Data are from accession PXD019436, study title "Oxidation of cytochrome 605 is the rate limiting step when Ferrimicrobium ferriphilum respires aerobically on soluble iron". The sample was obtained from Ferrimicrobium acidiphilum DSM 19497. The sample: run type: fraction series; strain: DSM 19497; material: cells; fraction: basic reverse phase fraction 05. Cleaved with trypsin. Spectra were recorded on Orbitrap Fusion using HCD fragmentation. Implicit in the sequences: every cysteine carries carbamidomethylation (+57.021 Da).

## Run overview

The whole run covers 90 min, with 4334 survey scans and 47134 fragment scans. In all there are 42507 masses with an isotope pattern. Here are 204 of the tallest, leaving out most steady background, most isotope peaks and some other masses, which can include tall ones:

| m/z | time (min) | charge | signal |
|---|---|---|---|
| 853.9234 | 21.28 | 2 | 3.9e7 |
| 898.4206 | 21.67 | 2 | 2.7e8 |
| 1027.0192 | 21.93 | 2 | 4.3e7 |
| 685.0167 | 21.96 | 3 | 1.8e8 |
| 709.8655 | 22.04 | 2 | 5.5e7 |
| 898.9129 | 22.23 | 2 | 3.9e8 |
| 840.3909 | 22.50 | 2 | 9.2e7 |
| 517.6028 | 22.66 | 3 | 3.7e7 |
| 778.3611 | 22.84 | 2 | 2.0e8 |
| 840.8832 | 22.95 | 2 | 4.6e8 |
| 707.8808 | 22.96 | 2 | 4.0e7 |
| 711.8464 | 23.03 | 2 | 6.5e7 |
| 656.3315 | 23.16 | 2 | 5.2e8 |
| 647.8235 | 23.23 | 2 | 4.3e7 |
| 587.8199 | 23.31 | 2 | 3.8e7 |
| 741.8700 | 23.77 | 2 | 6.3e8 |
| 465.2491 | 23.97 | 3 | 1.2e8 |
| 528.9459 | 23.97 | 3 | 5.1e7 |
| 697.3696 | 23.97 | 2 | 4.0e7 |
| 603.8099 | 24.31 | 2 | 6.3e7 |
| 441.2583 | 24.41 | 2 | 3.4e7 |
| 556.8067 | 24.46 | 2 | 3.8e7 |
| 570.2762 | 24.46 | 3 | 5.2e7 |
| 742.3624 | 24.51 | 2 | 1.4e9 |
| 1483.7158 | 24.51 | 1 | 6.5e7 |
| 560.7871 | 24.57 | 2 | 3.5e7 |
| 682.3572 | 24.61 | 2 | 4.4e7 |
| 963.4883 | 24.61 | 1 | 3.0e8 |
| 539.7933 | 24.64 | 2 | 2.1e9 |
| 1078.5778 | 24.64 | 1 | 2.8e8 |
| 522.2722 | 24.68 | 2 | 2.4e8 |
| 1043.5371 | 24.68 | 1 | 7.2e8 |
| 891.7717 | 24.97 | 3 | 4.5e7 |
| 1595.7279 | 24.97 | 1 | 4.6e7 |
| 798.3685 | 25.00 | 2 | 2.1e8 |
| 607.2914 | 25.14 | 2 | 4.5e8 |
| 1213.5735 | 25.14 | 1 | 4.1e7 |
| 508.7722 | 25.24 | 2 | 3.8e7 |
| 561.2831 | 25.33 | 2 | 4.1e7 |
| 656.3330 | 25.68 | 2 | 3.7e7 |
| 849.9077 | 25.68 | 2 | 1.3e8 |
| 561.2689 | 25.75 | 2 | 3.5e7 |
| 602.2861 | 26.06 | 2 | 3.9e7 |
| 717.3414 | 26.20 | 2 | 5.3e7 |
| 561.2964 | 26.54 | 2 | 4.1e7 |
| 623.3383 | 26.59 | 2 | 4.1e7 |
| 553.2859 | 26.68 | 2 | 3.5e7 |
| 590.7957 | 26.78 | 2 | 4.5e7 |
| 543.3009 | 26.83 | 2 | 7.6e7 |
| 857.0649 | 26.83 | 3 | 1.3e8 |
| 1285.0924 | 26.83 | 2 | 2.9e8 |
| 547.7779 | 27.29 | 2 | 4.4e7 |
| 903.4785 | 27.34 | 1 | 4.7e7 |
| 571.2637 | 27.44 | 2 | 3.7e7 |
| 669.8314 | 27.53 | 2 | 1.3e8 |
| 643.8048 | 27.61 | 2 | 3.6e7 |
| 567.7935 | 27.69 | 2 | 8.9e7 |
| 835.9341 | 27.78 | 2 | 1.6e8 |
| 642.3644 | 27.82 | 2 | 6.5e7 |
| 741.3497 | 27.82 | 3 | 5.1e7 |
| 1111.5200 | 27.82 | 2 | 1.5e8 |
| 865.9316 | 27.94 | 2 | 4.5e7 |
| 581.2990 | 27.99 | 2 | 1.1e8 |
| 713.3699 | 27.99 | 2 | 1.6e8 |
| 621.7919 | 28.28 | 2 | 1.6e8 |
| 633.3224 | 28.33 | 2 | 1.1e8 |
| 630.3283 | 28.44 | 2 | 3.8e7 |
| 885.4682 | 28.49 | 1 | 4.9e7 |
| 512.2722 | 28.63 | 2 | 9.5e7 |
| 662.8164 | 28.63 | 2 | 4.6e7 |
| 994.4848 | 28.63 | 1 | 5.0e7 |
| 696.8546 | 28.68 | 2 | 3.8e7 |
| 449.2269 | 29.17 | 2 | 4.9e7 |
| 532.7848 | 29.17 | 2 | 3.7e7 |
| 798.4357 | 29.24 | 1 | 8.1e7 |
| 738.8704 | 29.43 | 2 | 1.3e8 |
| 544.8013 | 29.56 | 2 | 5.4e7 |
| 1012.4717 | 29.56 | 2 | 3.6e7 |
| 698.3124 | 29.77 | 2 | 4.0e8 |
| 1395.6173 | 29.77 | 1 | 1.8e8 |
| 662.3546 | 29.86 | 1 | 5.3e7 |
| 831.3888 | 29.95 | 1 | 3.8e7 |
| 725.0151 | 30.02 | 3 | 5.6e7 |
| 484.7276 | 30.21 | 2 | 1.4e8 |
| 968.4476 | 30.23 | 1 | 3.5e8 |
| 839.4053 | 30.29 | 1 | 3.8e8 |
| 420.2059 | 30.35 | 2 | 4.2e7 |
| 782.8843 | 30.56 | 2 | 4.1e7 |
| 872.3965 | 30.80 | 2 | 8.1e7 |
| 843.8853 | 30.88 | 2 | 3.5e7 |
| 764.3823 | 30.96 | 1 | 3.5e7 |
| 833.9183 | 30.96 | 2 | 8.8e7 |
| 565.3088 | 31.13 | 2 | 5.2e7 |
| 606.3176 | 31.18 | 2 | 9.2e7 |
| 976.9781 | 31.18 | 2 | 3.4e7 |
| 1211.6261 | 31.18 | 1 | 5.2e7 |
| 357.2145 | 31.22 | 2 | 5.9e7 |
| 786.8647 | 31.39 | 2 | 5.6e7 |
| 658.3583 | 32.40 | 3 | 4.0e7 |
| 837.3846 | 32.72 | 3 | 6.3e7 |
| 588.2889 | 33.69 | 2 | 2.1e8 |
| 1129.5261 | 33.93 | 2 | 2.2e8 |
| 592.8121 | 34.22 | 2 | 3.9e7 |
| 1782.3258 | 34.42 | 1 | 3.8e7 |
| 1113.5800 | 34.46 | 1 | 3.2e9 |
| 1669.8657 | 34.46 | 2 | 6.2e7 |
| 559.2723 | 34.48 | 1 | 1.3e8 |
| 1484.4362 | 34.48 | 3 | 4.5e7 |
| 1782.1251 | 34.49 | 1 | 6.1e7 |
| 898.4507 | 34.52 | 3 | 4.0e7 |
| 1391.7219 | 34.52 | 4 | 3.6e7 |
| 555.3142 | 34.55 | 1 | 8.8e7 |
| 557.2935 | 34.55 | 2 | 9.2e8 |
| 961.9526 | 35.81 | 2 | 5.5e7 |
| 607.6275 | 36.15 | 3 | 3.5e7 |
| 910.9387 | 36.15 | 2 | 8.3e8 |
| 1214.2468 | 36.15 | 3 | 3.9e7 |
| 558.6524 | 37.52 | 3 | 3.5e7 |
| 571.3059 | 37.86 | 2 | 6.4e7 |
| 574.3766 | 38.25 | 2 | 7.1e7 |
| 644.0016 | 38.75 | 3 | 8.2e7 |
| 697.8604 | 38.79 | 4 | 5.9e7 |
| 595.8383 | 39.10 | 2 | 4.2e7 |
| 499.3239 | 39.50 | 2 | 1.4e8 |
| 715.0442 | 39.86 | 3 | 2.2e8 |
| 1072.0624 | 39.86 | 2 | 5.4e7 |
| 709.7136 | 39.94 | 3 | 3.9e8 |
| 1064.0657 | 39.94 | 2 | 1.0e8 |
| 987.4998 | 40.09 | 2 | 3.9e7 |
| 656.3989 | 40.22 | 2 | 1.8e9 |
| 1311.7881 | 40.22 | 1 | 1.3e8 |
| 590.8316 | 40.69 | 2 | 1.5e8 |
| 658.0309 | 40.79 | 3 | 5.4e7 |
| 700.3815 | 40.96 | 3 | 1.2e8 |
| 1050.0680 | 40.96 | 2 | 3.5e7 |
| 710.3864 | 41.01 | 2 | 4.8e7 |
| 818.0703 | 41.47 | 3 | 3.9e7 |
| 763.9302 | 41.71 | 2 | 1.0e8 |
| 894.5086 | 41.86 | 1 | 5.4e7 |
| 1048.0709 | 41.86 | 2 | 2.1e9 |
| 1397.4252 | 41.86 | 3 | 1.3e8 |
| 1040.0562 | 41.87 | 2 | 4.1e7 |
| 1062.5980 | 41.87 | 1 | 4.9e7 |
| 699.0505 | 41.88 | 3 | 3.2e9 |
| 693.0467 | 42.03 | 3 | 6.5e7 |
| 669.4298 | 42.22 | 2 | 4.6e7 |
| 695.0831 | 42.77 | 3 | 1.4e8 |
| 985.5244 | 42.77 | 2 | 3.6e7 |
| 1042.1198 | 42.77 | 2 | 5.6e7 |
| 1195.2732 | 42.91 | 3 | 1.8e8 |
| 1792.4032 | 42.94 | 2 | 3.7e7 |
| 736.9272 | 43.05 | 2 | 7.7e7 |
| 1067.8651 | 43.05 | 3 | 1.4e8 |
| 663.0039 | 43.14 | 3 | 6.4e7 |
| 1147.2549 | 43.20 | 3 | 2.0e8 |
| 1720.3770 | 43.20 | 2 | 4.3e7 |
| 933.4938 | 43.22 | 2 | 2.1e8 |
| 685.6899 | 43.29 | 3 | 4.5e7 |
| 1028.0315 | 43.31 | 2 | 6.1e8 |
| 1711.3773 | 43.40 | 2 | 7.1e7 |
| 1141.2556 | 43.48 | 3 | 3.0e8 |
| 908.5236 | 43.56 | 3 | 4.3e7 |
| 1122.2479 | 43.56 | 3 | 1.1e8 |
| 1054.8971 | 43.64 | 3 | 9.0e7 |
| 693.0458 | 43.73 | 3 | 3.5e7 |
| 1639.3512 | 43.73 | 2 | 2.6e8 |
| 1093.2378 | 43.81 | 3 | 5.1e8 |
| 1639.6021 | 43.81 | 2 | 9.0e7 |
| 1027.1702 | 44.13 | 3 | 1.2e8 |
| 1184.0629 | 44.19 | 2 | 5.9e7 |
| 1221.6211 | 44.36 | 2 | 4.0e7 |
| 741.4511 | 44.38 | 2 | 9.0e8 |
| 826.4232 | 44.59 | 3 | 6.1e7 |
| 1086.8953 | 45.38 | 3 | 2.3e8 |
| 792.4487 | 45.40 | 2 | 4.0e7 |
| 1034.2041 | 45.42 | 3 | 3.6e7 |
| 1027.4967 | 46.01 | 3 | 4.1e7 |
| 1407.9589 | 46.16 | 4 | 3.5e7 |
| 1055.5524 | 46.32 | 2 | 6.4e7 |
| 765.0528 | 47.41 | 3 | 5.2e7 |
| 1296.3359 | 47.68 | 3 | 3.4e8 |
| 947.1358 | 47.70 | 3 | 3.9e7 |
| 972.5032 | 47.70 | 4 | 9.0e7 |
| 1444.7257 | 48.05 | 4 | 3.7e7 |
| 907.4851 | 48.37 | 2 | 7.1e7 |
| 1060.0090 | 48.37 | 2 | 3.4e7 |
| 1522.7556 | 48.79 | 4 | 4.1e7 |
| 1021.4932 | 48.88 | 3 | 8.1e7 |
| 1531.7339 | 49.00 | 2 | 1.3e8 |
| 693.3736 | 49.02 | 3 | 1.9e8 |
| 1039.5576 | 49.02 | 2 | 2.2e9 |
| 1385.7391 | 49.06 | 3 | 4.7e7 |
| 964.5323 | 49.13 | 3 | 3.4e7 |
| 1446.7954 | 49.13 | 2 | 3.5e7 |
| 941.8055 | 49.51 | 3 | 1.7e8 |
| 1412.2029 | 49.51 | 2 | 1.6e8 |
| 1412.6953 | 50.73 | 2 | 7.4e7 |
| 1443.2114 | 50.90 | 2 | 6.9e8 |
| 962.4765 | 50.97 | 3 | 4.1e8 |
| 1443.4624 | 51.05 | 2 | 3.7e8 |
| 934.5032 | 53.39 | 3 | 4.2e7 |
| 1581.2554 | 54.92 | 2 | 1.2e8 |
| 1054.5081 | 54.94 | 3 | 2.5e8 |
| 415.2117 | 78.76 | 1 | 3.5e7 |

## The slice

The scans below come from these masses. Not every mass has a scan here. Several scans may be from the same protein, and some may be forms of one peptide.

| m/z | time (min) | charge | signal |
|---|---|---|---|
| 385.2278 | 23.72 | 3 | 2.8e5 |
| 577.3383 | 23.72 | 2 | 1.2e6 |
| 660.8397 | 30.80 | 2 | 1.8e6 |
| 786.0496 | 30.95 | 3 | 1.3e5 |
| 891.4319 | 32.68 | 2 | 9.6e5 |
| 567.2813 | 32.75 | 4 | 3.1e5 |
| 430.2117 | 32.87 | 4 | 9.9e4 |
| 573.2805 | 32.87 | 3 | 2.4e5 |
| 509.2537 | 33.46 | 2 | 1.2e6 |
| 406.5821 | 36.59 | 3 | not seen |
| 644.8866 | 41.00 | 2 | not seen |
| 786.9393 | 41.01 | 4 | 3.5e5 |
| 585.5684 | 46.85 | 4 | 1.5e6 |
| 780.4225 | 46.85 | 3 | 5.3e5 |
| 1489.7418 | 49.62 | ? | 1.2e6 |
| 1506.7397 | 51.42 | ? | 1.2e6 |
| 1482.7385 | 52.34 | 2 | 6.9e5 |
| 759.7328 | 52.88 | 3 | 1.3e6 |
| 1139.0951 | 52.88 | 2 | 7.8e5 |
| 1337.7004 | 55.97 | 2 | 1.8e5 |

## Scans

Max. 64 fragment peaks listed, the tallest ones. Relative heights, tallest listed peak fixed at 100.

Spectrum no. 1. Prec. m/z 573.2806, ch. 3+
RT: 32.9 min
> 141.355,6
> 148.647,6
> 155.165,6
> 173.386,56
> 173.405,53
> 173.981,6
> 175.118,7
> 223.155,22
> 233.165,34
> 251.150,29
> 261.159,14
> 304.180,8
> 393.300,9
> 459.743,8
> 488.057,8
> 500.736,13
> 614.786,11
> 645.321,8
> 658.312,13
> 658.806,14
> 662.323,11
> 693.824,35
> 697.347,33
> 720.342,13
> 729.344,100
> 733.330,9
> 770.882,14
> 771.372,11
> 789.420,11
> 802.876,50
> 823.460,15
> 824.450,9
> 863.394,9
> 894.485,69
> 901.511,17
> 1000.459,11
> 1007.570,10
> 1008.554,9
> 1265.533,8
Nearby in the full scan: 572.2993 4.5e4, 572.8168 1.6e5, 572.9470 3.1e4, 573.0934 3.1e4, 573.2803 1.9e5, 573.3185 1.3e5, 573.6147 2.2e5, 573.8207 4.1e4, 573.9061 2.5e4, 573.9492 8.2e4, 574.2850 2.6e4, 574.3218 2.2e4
Fragment ions: 175.118 is y1 +R, 645.321 is y4 +WFH, 863.394 is y6 +AM[Oxidation], 1000.459 is y7 +H, 500.736 is y7++, 614.786 is y9++ +LD, 658.312 is y10++ +S, 693.824 is y11++ +A, 729.344 is y12++ +A, 802.876 is y13++ +F, 261.159 is b2 +IF, 697.347 is y12-CH4SO++, 720.342 is y12-H2O++, 770.882 is y13-CH4SO++, 233.165 is a2
Candidates, best first:
1. IFAASLDHAM[Oxidation]WFHR | 99%
Source protein: Acyl-CoA thioesterase 2 (tesB, A0A0D8FYP1)

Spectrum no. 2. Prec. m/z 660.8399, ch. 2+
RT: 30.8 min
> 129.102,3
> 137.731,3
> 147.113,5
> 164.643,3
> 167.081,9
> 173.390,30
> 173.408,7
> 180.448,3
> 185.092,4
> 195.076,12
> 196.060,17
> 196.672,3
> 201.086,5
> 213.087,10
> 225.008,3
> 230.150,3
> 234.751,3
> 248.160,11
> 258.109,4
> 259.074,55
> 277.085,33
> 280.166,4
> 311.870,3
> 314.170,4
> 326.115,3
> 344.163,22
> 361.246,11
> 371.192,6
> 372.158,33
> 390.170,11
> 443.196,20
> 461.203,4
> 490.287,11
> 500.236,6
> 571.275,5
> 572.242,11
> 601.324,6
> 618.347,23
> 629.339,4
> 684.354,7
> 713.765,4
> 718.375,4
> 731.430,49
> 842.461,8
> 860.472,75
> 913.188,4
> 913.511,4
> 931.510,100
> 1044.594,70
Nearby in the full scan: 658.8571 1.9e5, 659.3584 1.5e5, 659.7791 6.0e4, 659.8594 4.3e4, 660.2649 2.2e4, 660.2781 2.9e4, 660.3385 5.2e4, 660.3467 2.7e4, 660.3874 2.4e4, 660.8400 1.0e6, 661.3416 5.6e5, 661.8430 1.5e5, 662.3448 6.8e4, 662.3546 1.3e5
Fragment ions: 147.113 is y1 +K, 248.160 is y2 +T, 361.246 is y3 +L, 490.287 is y4 +E, 618.347 is y5 +Q, 731.430 is y6 +I, 860.472 is y7 +E, 931.510 is y8 +A, 1044.594 is y9 +I, 277.085 is b2 +EM[Oxidation], 390.170 is b3 +I, 461.203 is b4 +A, 129.102 is y1-H2O, 230.150 is y2-H2O, 601.324 is y5-NH3, 842.461 is y7-H2O, 213.087 is b2-CH4SO, 259.074 is b2-H2O, 372.158 is b3-H2O, 443.196 is b4-H2O, 572.242 is b5-H2O, 201.086 is internal-AE, 258.109 is internal-QE, 314.170 is internal-IAE, 371.192 is internal-EIQ, 500.236 is internal-EIQE
Candidates, best first:
1. EM[Oxidation]IAEIQELTK | 99%
Source protein: ABC1 atypical kinase-like domain-containing protein (ubiB1, A0A0D8FSK2)

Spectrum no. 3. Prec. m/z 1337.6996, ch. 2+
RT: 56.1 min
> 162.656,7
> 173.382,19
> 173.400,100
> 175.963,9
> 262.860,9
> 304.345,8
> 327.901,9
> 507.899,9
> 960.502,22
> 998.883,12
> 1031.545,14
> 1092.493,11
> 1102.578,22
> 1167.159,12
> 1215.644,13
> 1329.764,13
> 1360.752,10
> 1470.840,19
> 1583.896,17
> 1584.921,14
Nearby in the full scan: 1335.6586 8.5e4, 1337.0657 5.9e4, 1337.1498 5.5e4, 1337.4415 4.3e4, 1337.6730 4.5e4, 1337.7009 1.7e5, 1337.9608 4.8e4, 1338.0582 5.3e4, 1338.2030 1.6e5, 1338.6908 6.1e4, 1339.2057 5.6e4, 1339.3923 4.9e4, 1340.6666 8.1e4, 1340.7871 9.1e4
Fragment ions: 960.502 is y10, 1031.545 is y11 +A, 1102.578 is y12 +A, 1215.644 is y13 +L, 1470.840 is y16 +AAL, 1583.896 is y17 +L
Candidates, best first:
1. GSDSSANPYLVLAALLAAGETGVIGEAK | 60%
Source protein: Glutamine synthetase (glnA3, A0A0D8FSF7), if the peptide is right

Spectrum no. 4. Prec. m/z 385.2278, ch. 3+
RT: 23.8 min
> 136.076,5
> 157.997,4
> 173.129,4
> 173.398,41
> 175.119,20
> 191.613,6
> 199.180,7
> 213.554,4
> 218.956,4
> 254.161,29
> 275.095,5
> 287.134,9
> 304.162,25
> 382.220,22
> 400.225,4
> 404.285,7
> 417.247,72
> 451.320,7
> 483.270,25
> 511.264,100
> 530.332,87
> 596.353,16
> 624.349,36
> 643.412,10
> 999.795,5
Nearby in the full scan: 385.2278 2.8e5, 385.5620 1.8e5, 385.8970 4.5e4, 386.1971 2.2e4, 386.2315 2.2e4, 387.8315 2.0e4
Fragment ions: 175.119 is y1 +R, 304.162 is y2 +E, 417.247 is y3 +I, 530.332 is y4 +L, 643.412 is y5 +I, 254.161 is b2 +RP, 382.220 is b3 +Q, 191.613 is b3++, 511.264 is b4 +E, 624.349 is b5 +I, 287.134 is y2-NH3, 400.225 is y3-NH3, 483.270 is a4, 596.353 is a5
Candidates, best first:
1. RPQEILIER | 99%
Source protein: Magnesium transporter MgtE (FEAC_05550, A0A0D8FXD7)

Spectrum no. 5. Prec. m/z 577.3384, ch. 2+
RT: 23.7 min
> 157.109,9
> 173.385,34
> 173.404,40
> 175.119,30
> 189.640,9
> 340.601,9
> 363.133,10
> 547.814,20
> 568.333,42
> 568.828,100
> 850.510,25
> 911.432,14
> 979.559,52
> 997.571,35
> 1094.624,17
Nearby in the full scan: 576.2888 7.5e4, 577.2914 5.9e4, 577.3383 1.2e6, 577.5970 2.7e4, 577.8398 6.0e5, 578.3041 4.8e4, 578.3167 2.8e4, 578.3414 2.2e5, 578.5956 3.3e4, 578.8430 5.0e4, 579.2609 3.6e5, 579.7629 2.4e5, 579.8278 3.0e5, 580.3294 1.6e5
Fragment ions: 175.119 is y1 +R, 997.571 is y8, 850.510 is b7, 979.559 is b8 +E, 157.109 is y1-H2O, 568.333 is precursor-H2O++, 568.828 is precursor-NH3++
Candidates, best first:
1. RPQEILIER | 90%
Source protein: Magnesium transporter MgtE (FEAC_05550, A0A0D8FXD7)

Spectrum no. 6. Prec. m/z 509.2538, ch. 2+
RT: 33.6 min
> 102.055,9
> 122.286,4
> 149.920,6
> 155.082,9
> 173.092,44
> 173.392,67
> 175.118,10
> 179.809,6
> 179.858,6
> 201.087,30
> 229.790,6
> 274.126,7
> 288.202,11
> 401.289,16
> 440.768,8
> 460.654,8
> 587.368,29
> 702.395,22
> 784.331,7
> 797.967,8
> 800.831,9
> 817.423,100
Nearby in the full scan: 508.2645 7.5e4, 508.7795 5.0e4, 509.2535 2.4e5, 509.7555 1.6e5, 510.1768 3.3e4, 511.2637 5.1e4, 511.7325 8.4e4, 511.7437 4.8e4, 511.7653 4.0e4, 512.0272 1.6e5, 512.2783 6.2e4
Fragment ions: 175.118 is y1 +R, 288.202 is y2 +I, 401.289 is y3 +L, 587.368 is y4 +W, 702.395 is y5 +D, 817.423 is y6 +D, 201.087 is b2 +AE, 173.092 is a2, 102.055 is imm E
Candidates, best first:
1. AEDDWLIR | 99%
Source protein: Aliphatic sulfonates import ATP-binding protein SsuB (ssuB, A0A0D8FTK3)

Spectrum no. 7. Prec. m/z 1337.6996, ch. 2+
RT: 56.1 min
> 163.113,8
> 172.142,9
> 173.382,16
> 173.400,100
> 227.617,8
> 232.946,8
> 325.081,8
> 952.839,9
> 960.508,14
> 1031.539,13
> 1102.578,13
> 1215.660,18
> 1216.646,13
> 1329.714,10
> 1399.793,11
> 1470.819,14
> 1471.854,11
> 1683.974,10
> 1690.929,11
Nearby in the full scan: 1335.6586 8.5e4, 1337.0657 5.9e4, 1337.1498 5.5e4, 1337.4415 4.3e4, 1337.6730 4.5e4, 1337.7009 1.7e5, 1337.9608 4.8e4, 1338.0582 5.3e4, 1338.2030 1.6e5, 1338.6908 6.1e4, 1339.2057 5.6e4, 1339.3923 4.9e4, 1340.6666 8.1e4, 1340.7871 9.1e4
Fragment ions: 960.508 is y10, 1031.539 is y11 +A, 1102.578 is y12 +A, 1215.660 is y13 +L, 1399.793 is y15 +AL, 1470.819 is y16 +A
Candidates, best first:
1. GSDSSANPYLVLAALLAAGETGVIGEAK | 60%
Source protein: Glutamine synthetase (glnA3, A0A0D8FSF7), if the peptide is right

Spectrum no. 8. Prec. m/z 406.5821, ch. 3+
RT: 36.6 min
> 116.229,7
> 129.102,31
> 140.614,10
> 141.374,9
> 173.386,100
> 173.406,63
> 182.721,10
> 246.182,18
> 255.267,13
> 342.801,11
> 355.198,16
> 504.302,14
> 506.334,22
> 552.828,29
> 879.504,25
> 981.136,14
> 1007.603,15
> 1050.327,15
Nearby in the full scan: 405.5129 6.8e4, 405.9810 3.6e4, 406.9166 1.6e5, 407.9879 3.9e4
Fragment ions: 246.182 is y2 +VK, 506.334 is y4 +LF, 879.504 is y7 +ELM, 1007.603 is y8 +K, 504.302 is y8++, 552.828 is y9++ +P, 129.102 is y1-H2O, 355.198 is internal-PKE
Candidates, best first:
1. LPKELMLFVK | 99%
Source protein: ABC1 atypical kinase-like domain-containing protein (ubiB1, A0A0D8FSK2)

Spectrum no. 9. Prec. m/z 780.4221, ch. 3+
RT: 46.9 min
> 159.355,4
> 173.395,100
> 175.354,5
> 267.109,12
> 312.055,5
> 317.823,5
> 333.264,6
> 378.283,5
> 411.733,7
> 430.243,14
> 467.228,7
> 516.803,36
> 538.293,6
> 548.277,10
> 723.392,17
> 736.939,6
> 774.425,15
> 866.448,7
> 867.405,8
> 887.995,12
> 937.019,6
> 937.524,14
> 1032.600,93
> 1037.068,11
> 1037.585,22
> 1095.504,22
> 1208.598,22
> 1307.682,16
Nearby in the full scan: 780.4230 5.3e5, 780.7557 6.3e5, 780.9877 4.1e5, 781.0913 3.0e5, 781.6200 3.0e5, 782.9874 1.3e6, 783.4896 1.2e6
Fragment ions: 430.243 is y4, 723.392 is y7 +GHV, 411.733 is y8++ +V, 1032.600 is y10 +PL, 516.803 is y10++, 736.939 is y14++, 937.019 is y17++ +VDW, 1037.068 is y19++ +SL, 267.109 is b2 +EH, 467.228 is b4 +SL, 867.405 is b7 +VDW, 1095.504 is b9 +LD, 1208.598 is b10 +L, 1307.682 is b11 +V, 548.277 is b5-H2O, 774.425 is precursor-H2O+++, 937.524 is y17++ isotope
Candidates, best first:
1. EHSLVDWLDLVPLVGHVPSAR | 90%
Source protein: Magnesium transporter MgtE (FEAC_05550, A0A0D8FXD7)

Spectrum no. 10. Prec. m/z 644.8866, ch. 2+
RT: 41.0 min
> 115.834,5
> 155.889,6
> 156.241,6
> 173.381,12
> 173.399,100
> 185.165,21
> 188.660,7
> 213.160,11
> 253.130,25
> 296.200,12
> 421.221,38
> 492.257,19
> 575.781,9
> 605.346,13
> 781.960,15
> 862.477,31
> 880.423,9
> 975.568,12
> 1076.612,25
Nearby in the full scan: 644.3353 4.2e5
Fragment ions: 253.130 is y2 +PH, 421.221 is y4 +PA, 492.257 is y5 +A, 605.346 is y6 +L, 862.477 is y9 +GSL, 975.568 is y10 +L, 1076.612 is y11 +T, 213.160 is b2 +VI, 296.200 is b3-H2O, 185.165 is a2
Candidates, best first:
1. VITLGSLLAPAPH | 99%
Source protein: PAC2 family protein (FEAC_07250, A0A0D8FWE7)

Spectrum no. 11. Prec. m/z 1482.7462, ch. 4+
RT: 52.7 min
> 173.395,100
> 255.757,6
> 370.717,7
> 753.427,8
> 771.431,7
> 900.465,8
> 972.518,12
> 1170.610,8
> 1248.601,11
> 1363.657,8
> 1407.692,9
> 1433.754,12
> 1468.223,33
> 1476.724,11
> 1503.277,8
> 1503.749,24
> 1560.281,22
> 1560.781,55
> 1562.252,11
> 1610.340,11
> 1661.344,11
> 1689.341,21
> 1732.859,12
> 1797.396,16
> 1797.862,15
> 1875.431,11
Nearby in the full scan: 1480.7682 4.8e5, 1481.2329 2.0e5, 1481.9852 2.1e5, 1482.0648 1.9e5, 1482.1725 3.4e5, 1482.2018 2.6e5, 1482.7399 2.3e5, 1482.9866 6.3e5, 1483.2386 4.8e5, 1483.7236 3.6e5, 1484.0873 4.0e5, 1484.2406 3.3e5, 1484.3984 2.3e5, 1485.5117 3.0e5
Fragment ions: nothing assigned
Candidates, best first: no peptide assigned

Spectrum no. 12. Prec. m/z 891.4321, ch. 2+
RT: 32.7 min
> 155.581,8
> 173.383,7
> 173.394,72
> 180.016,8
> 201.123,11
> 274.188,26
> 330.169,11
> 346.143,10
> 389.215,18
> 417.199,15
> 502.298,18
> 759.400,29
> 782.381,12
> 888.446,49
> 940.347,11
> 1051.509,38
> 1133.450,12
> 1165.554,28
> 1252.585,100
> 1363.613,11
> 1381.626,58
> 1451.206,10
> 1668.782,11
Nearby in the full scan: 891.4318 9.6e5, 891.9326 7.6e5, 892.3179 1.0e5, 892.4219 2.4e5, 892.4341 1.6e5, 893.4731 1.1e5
Fragment ions: 274.188 is y2 +VR, 389.215 is y3 +D, 502.298 is y4 +L, 759.400 is y6 +QE, 888.446 is y7 +E, 1051.509 is y8 +Y, 1165.554 is y9 +N, 1252.585 is y10 +S, 1381.626 is y11 +E, 1668.782 is y14 +SSL, 201.123 is b2 +IS, 1363.613 is y11-H2O, 330.169 is internal-SLE, 417.199 is internal-SSLE
Candidates, best first:
1. ISSLESNYEQELDVR | 99%
Source protein: PAC2 family protein (FEAC_07250, A0A0D8FWE7)

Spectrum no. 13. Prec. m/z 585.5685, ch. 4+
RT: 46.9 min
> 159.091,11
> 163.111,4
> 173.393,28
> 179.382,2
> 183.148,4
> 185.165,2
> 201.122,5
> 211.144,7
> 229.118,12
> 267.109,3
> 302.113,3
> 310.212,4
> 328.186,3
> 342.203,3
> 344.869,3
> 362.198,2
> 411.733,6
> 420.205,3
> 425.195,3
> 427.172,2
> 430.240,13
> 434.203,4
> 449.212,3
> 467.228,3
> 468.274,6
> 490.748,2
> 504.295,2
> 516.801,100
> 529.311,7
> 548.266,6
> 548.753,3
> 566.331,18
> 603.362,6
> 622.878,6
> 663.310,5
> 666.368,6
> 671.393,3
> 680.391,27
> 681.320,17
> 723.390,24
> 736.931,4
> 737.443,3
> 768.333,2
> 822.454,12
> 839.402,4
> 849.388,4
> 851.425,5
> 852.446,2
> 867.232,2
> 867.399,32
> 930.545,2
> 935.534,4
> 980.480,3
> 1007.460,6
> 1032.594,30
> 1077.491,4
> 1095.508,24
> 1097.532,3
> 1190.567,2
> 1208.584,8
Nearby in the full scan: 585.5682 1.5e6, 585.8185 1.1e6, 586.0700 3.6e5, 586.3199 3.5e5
The same neutral mass as scan 9, in a different charge state and at about the same time. Recurring here: that scan's b9, b10, y4, y7, y8++, y10, y10++ and y14++.
Fragment ions: 430.240 is y4, 529.311 is y5 +V, 666.368 is y6 +H, 723.390 is y7 +G, 362.198 is y7++, 822.454 is y8 +V, 411.733 is y8++, 935.534 is y9 +L, 468.274 is y9++, 1032.594 is y10 +P, 516.801 is y10++, 344.869 is y10+++, 566.331 is y11++ +V, 622.878 is y12++ +L, 680.391 is y13++ +D, 736.931 is y14++ +L, 267.109 is b2 +EH, 467.228 is b4 +SL, 681.320 is b6 +VD, 867.399 is b7 +W, 434.203 is b7++, 980.480 is b8 +L, 490.748 is b8++, 1095.508 is b9 +D, 1208.584 is b10 +L, 449.212 is b4-H2O, 663.310 is b6-H2O, 849.388 is b7-H2O, 425.195 is b7-H2O++, 1077.491 is b9-H2O, 839.402 is a7, 183.148 is internal-PL-CO, 201.122 is internal-SL, 211.144 is internal-PL, 229.118 is internal-LD, 302.113 is internal-DW, 310.212 is internal-LVP, 328.186 is internal-LVD, 342.203 is internal-LDL, 504.295 is internal-PLVGH, 603.362 is internal-PLVGHV, 159.091 is imm W
Candidates, best first:
1. EHSLVDWLDLVPLVGHVPSAR | 99%
Source protein: Magnesium transporter MgtE (FEAC_05550, A0A0D8FXD7)

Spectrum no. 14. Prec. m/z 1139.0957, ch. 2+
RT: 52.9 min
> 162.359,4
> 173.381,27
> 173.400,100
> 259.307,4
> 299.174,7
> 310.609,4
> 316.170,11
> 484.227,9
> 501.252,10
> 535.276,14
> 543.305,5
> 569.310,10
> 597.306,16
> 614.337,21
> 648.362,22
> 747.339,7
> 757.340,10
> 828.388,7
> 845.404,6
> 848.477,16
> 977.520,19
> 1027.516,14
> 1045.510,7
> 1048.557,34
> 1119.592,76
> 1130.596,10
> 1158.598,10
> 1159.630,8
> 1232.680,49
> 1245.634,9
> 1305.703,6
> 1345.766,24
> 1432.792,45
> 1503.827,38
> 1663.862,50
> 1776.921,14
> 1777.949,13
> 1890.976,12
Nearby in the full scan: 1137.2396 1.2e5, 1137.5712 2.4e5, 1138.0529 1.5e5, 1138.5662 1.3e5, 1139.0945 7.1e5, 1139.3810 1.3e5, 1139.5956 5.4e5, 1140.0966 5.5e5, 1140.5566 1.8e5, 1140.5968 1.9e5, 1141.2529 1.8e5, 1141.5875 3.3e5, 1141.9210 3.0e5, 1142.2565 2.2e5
Fragment ions: 535.276 is y5, 648.362 is y6 +L, 848.477 is y8 +SI, 977.520 is y9 +E, 1048.557 is y10 +A, 1119.592 is y11 +A, 1232.680 is y12 +I, 1345.766 is y13 +L, 1432.792 is y14 +S, 1503.827 is y15 +A, 1663.862 is y16 +C, 1776.921 is y17 +L, 1890.976 is y18 +N, 316.170 is b3 +AML, 501.252 is b5 +AN, 614.337 is b6 +L, 845.404 is b8 +CA, 1045.510 is b10 +SL, 1158.598 is b11 +I, 484.227 is b5-NH3, 597.306 is b6-NH3, 757.340 is b7-NH3, 828.388 is b8-NH3, 1027.516 is b10-H2O, 1130.596 is precursor-NH3++, 299.174 is internal-LAN
Candidates, best first:
1. AMLANLCASLIAAESILTTDAK | 99%
Source protein: Large ribosomal subunit protein bL17 (rplQ, A0A0D8FXQ4)

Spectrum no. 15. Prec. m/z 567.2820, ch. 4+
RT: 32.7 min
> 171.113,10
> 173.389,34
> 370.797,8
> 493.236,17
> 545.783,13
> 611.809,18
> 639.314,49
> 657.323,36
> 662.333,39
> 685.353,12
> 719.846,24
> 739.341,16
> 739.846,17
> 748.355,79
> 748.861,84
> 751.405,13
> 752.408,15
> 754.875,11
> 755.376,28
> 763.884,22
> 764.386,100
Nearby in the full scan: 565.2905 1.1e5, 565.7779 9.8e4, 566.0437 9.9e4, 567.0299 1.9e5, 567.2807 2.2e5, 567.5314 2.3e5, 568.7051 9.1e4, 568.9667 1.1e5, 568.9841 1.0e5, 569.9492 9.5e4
Fragment ions: 751.405 is y6, 611.809 is y10++, 662.333 is y11++ +T, 719.846 is y12++ +D, 748.355 is y13++ +G, 657.323 is b5, 545.783 is y9-NH3++, 739.846 is y13-NH3++, 639.314 is b5-H2O, 171.113 is internal-LG, 748.861 is y13++ isotope, 752.408 is y6 isotope
Candidates, best first:
1. ELREELGDTDQEVKDFVSR isolated at M+1 | 90%
Source protein: PAC2 family protein (FEAC_07250, A0A0D8FWE7)

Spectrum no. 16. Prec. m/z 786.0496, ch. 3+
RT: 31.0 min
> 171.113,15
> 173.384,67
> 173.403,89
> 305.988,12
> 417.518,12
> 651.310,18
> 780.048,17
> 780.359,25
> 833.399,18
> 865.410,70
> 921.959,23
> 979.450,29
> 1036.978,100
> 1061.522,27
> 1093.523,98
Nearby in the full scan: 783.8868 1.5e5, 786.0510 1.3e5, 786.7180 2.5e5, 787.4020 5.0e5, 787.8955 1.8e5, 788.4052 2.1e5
Fragment ions: 651.310 is y11++, 780.359 is y13++ +EE, 865.410 is y15++ +GL, 921.959 is y16++ +L, 979.450 is y17++ +D, 1036.978 is y18++ +D, 1093.523 is y19++ +I, 171.113 is b2 +AV, 1061.522 is y19-CH4SO++, 780.048 is precursor-H2O+++
Candidates, best first:
1. AVIDDLGLEEPSKDPTQM[Oxidation]RPE | 75%
Source protein: ABC1 atypical kinase-like domain-containing protein (ubiB1, A0A0D8FSK2), if the peptide is right

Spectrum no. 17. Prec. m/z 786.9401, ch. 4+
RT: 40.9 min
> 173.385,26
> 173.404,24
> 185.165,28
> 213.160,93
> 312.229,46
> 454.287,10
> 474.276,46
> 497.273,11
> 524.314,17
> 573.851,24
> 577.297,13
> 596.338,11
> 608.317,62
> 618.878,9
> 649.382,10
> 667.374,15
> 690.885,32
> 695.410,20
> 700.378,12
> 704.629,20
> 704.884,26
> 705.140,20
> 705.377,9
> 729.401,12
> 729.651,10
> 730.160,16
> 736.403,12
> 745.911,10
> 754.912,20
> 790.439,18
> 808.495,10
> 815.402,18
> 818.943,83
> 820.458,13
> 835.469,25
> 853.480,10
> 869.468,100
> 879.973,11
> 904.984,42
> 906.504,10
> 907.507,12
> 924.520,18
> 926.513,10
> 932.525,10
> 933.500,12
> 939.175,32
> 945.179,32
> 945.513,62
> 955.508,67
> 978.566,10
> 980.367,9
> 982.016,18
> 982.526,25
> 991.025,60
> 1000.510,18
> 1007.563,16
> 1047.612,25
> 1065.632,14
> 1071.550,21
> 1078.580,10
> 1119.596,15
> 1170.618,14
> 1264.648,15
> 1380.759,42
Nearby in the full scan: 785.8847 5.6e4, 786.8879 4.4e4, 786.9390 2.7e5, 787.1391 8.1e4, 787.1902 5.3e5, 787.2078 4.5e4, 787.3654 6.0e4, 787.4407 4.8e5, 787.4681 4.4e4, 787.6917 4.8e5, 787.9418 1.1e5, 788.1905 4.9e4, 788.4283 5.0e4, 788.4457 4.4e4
Fragment ions: 474.276 is y4, 815.402 is y7 +PED, 1000.510 is y9 +GK, 1071.550 is y10 +A, 1170.618 is y11 +V, 1380.759 is y13 +PI, 690.885 is y13++, 754.912 is y14++ +Q, 790.439 is y15++ +A, 818.943 is y16++ +G, 869.468 is y17++ +T, 904.984 is y18++ +A, 955.508 is y19++ +T, 991.025 is y20++ +A, 1119.596 is y23++ +ASV, 945.179 is y30+++, 213.160 is b2 +LV, 312.229 is b3 +V, 695.410 is b8, 808.495 is b9 +L, 1065.632 is b12 +VAS, 577.297 is y11-NH3++, 745.911 is y14-H2O++, 982.016 is y20-H2O++, 1047.612 is b12-H2O, 185.165 is a2, 497.273 is internal-PGTGAL, 945.513 is y30+++ isotope
Candidates, best first:
1. LVVPGTGALVASVATATGAQPIVAGKPEDPMVK | 99%
Source protein: Putative hydrolase YutF (yutF, A0A0D8FXI2)

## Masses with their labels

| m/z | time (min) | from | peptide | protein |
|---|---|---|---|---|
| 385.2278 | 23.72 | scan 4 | RPQEILIER | Magnesium transporter MgtE (A0A0D8FXD7) |
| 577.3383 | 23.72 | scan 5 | RPQEILIER | Magnesium transporter MgtE (A0A0D8FXD7) |
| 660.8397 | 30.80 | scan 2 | EM[Oxidation]IAEIQELTK | ubiB1 |
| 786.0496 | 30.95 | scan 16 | AVIDDLGLEEPSKDPTQM[Oxidation]RPE (uncertain) | ubiB1, if the peptide is right |
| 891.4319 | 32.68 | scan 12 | ISSLESNYEQELDVR | PAC2 family protein (A0A0D8FWE7) |
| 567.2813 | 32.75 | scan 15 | ELREELGDTDQEVKDFVSR isolated at M+1 | PAC2 family protein (A0A0D8FWE7) |
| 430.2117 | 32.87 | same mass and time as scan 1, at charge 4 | IFAASLDHAM[Oxidation]WFHR | tesB |
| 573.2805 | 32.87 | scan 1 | IFAASLDHAM[Oxidation]WFHR | tesB |
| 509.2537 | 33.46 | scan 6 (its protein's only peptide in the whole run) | AEDDWLIR | ssuB (rests on one peptide) |
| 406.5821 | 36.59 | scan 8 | LPKELMLFVK | ubiB1 |
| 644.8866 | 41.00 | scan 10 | VITLGSLLAPAPH | PAC2 family protein (A0A0D8FWE7) |
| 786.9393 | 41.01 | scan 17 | LVVPGTGALVASVATATGAQPIVAGKPEDPMVK | yutF |
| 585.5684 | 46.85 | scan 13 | EHSLVDWLDLVPLVGHVPSAR | Magnesium transporter MgtE (A0A0D8FXD7) |
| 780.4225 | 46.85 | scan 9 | EHSLVDWLDLVPLVGHVPSAR | Magnesium transporter MgtE (A0A0D8FXD7) |
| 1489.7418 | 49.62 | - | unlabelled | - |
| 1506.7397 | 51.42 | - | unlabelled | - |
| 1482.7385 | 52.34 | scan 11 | unlabelled | - |
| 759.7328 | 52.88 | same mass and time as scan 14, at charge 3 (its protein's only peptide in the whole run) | AMLANLCASLIAAESILTTDAK | rplQ (rests on one peptide) |
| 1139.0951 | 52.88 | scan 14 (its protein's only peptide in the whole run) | AMLANLCASLIAAESILTTDAK | rplQ (rests on one peptide) |
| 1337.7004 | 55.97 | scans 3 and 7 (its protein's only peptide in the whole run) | GSDSSANPYLVLAALLAAGETGVIGEAK (uncertain) | glnA3, if the peptide is right (rests on one peptide) |

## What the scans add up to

- Scans 2 and 8: 2 peptides of ABC1 atypical kinase-like domain-containing protein (ubiB1, A0A0D8FSK2). These scans cover residues 422-432 and 441-450 of its 542 residues. Scan 16 may belong here too.
- Scans 4, 5, 9 and 13: 2 peptides of Magnesium transporter MgtE (FEAC_05550, A0A0D8FXD7). These scans cover residues 82-90 and 147-167 of its 415 residues.
- Scans 10, 12 and 15: 3 peptides of PAC2 family protein (FEAC_07250, A0A0D8FWE7). These scans cover residues 126-138, 224-242 and 250-264 of its 284 residues.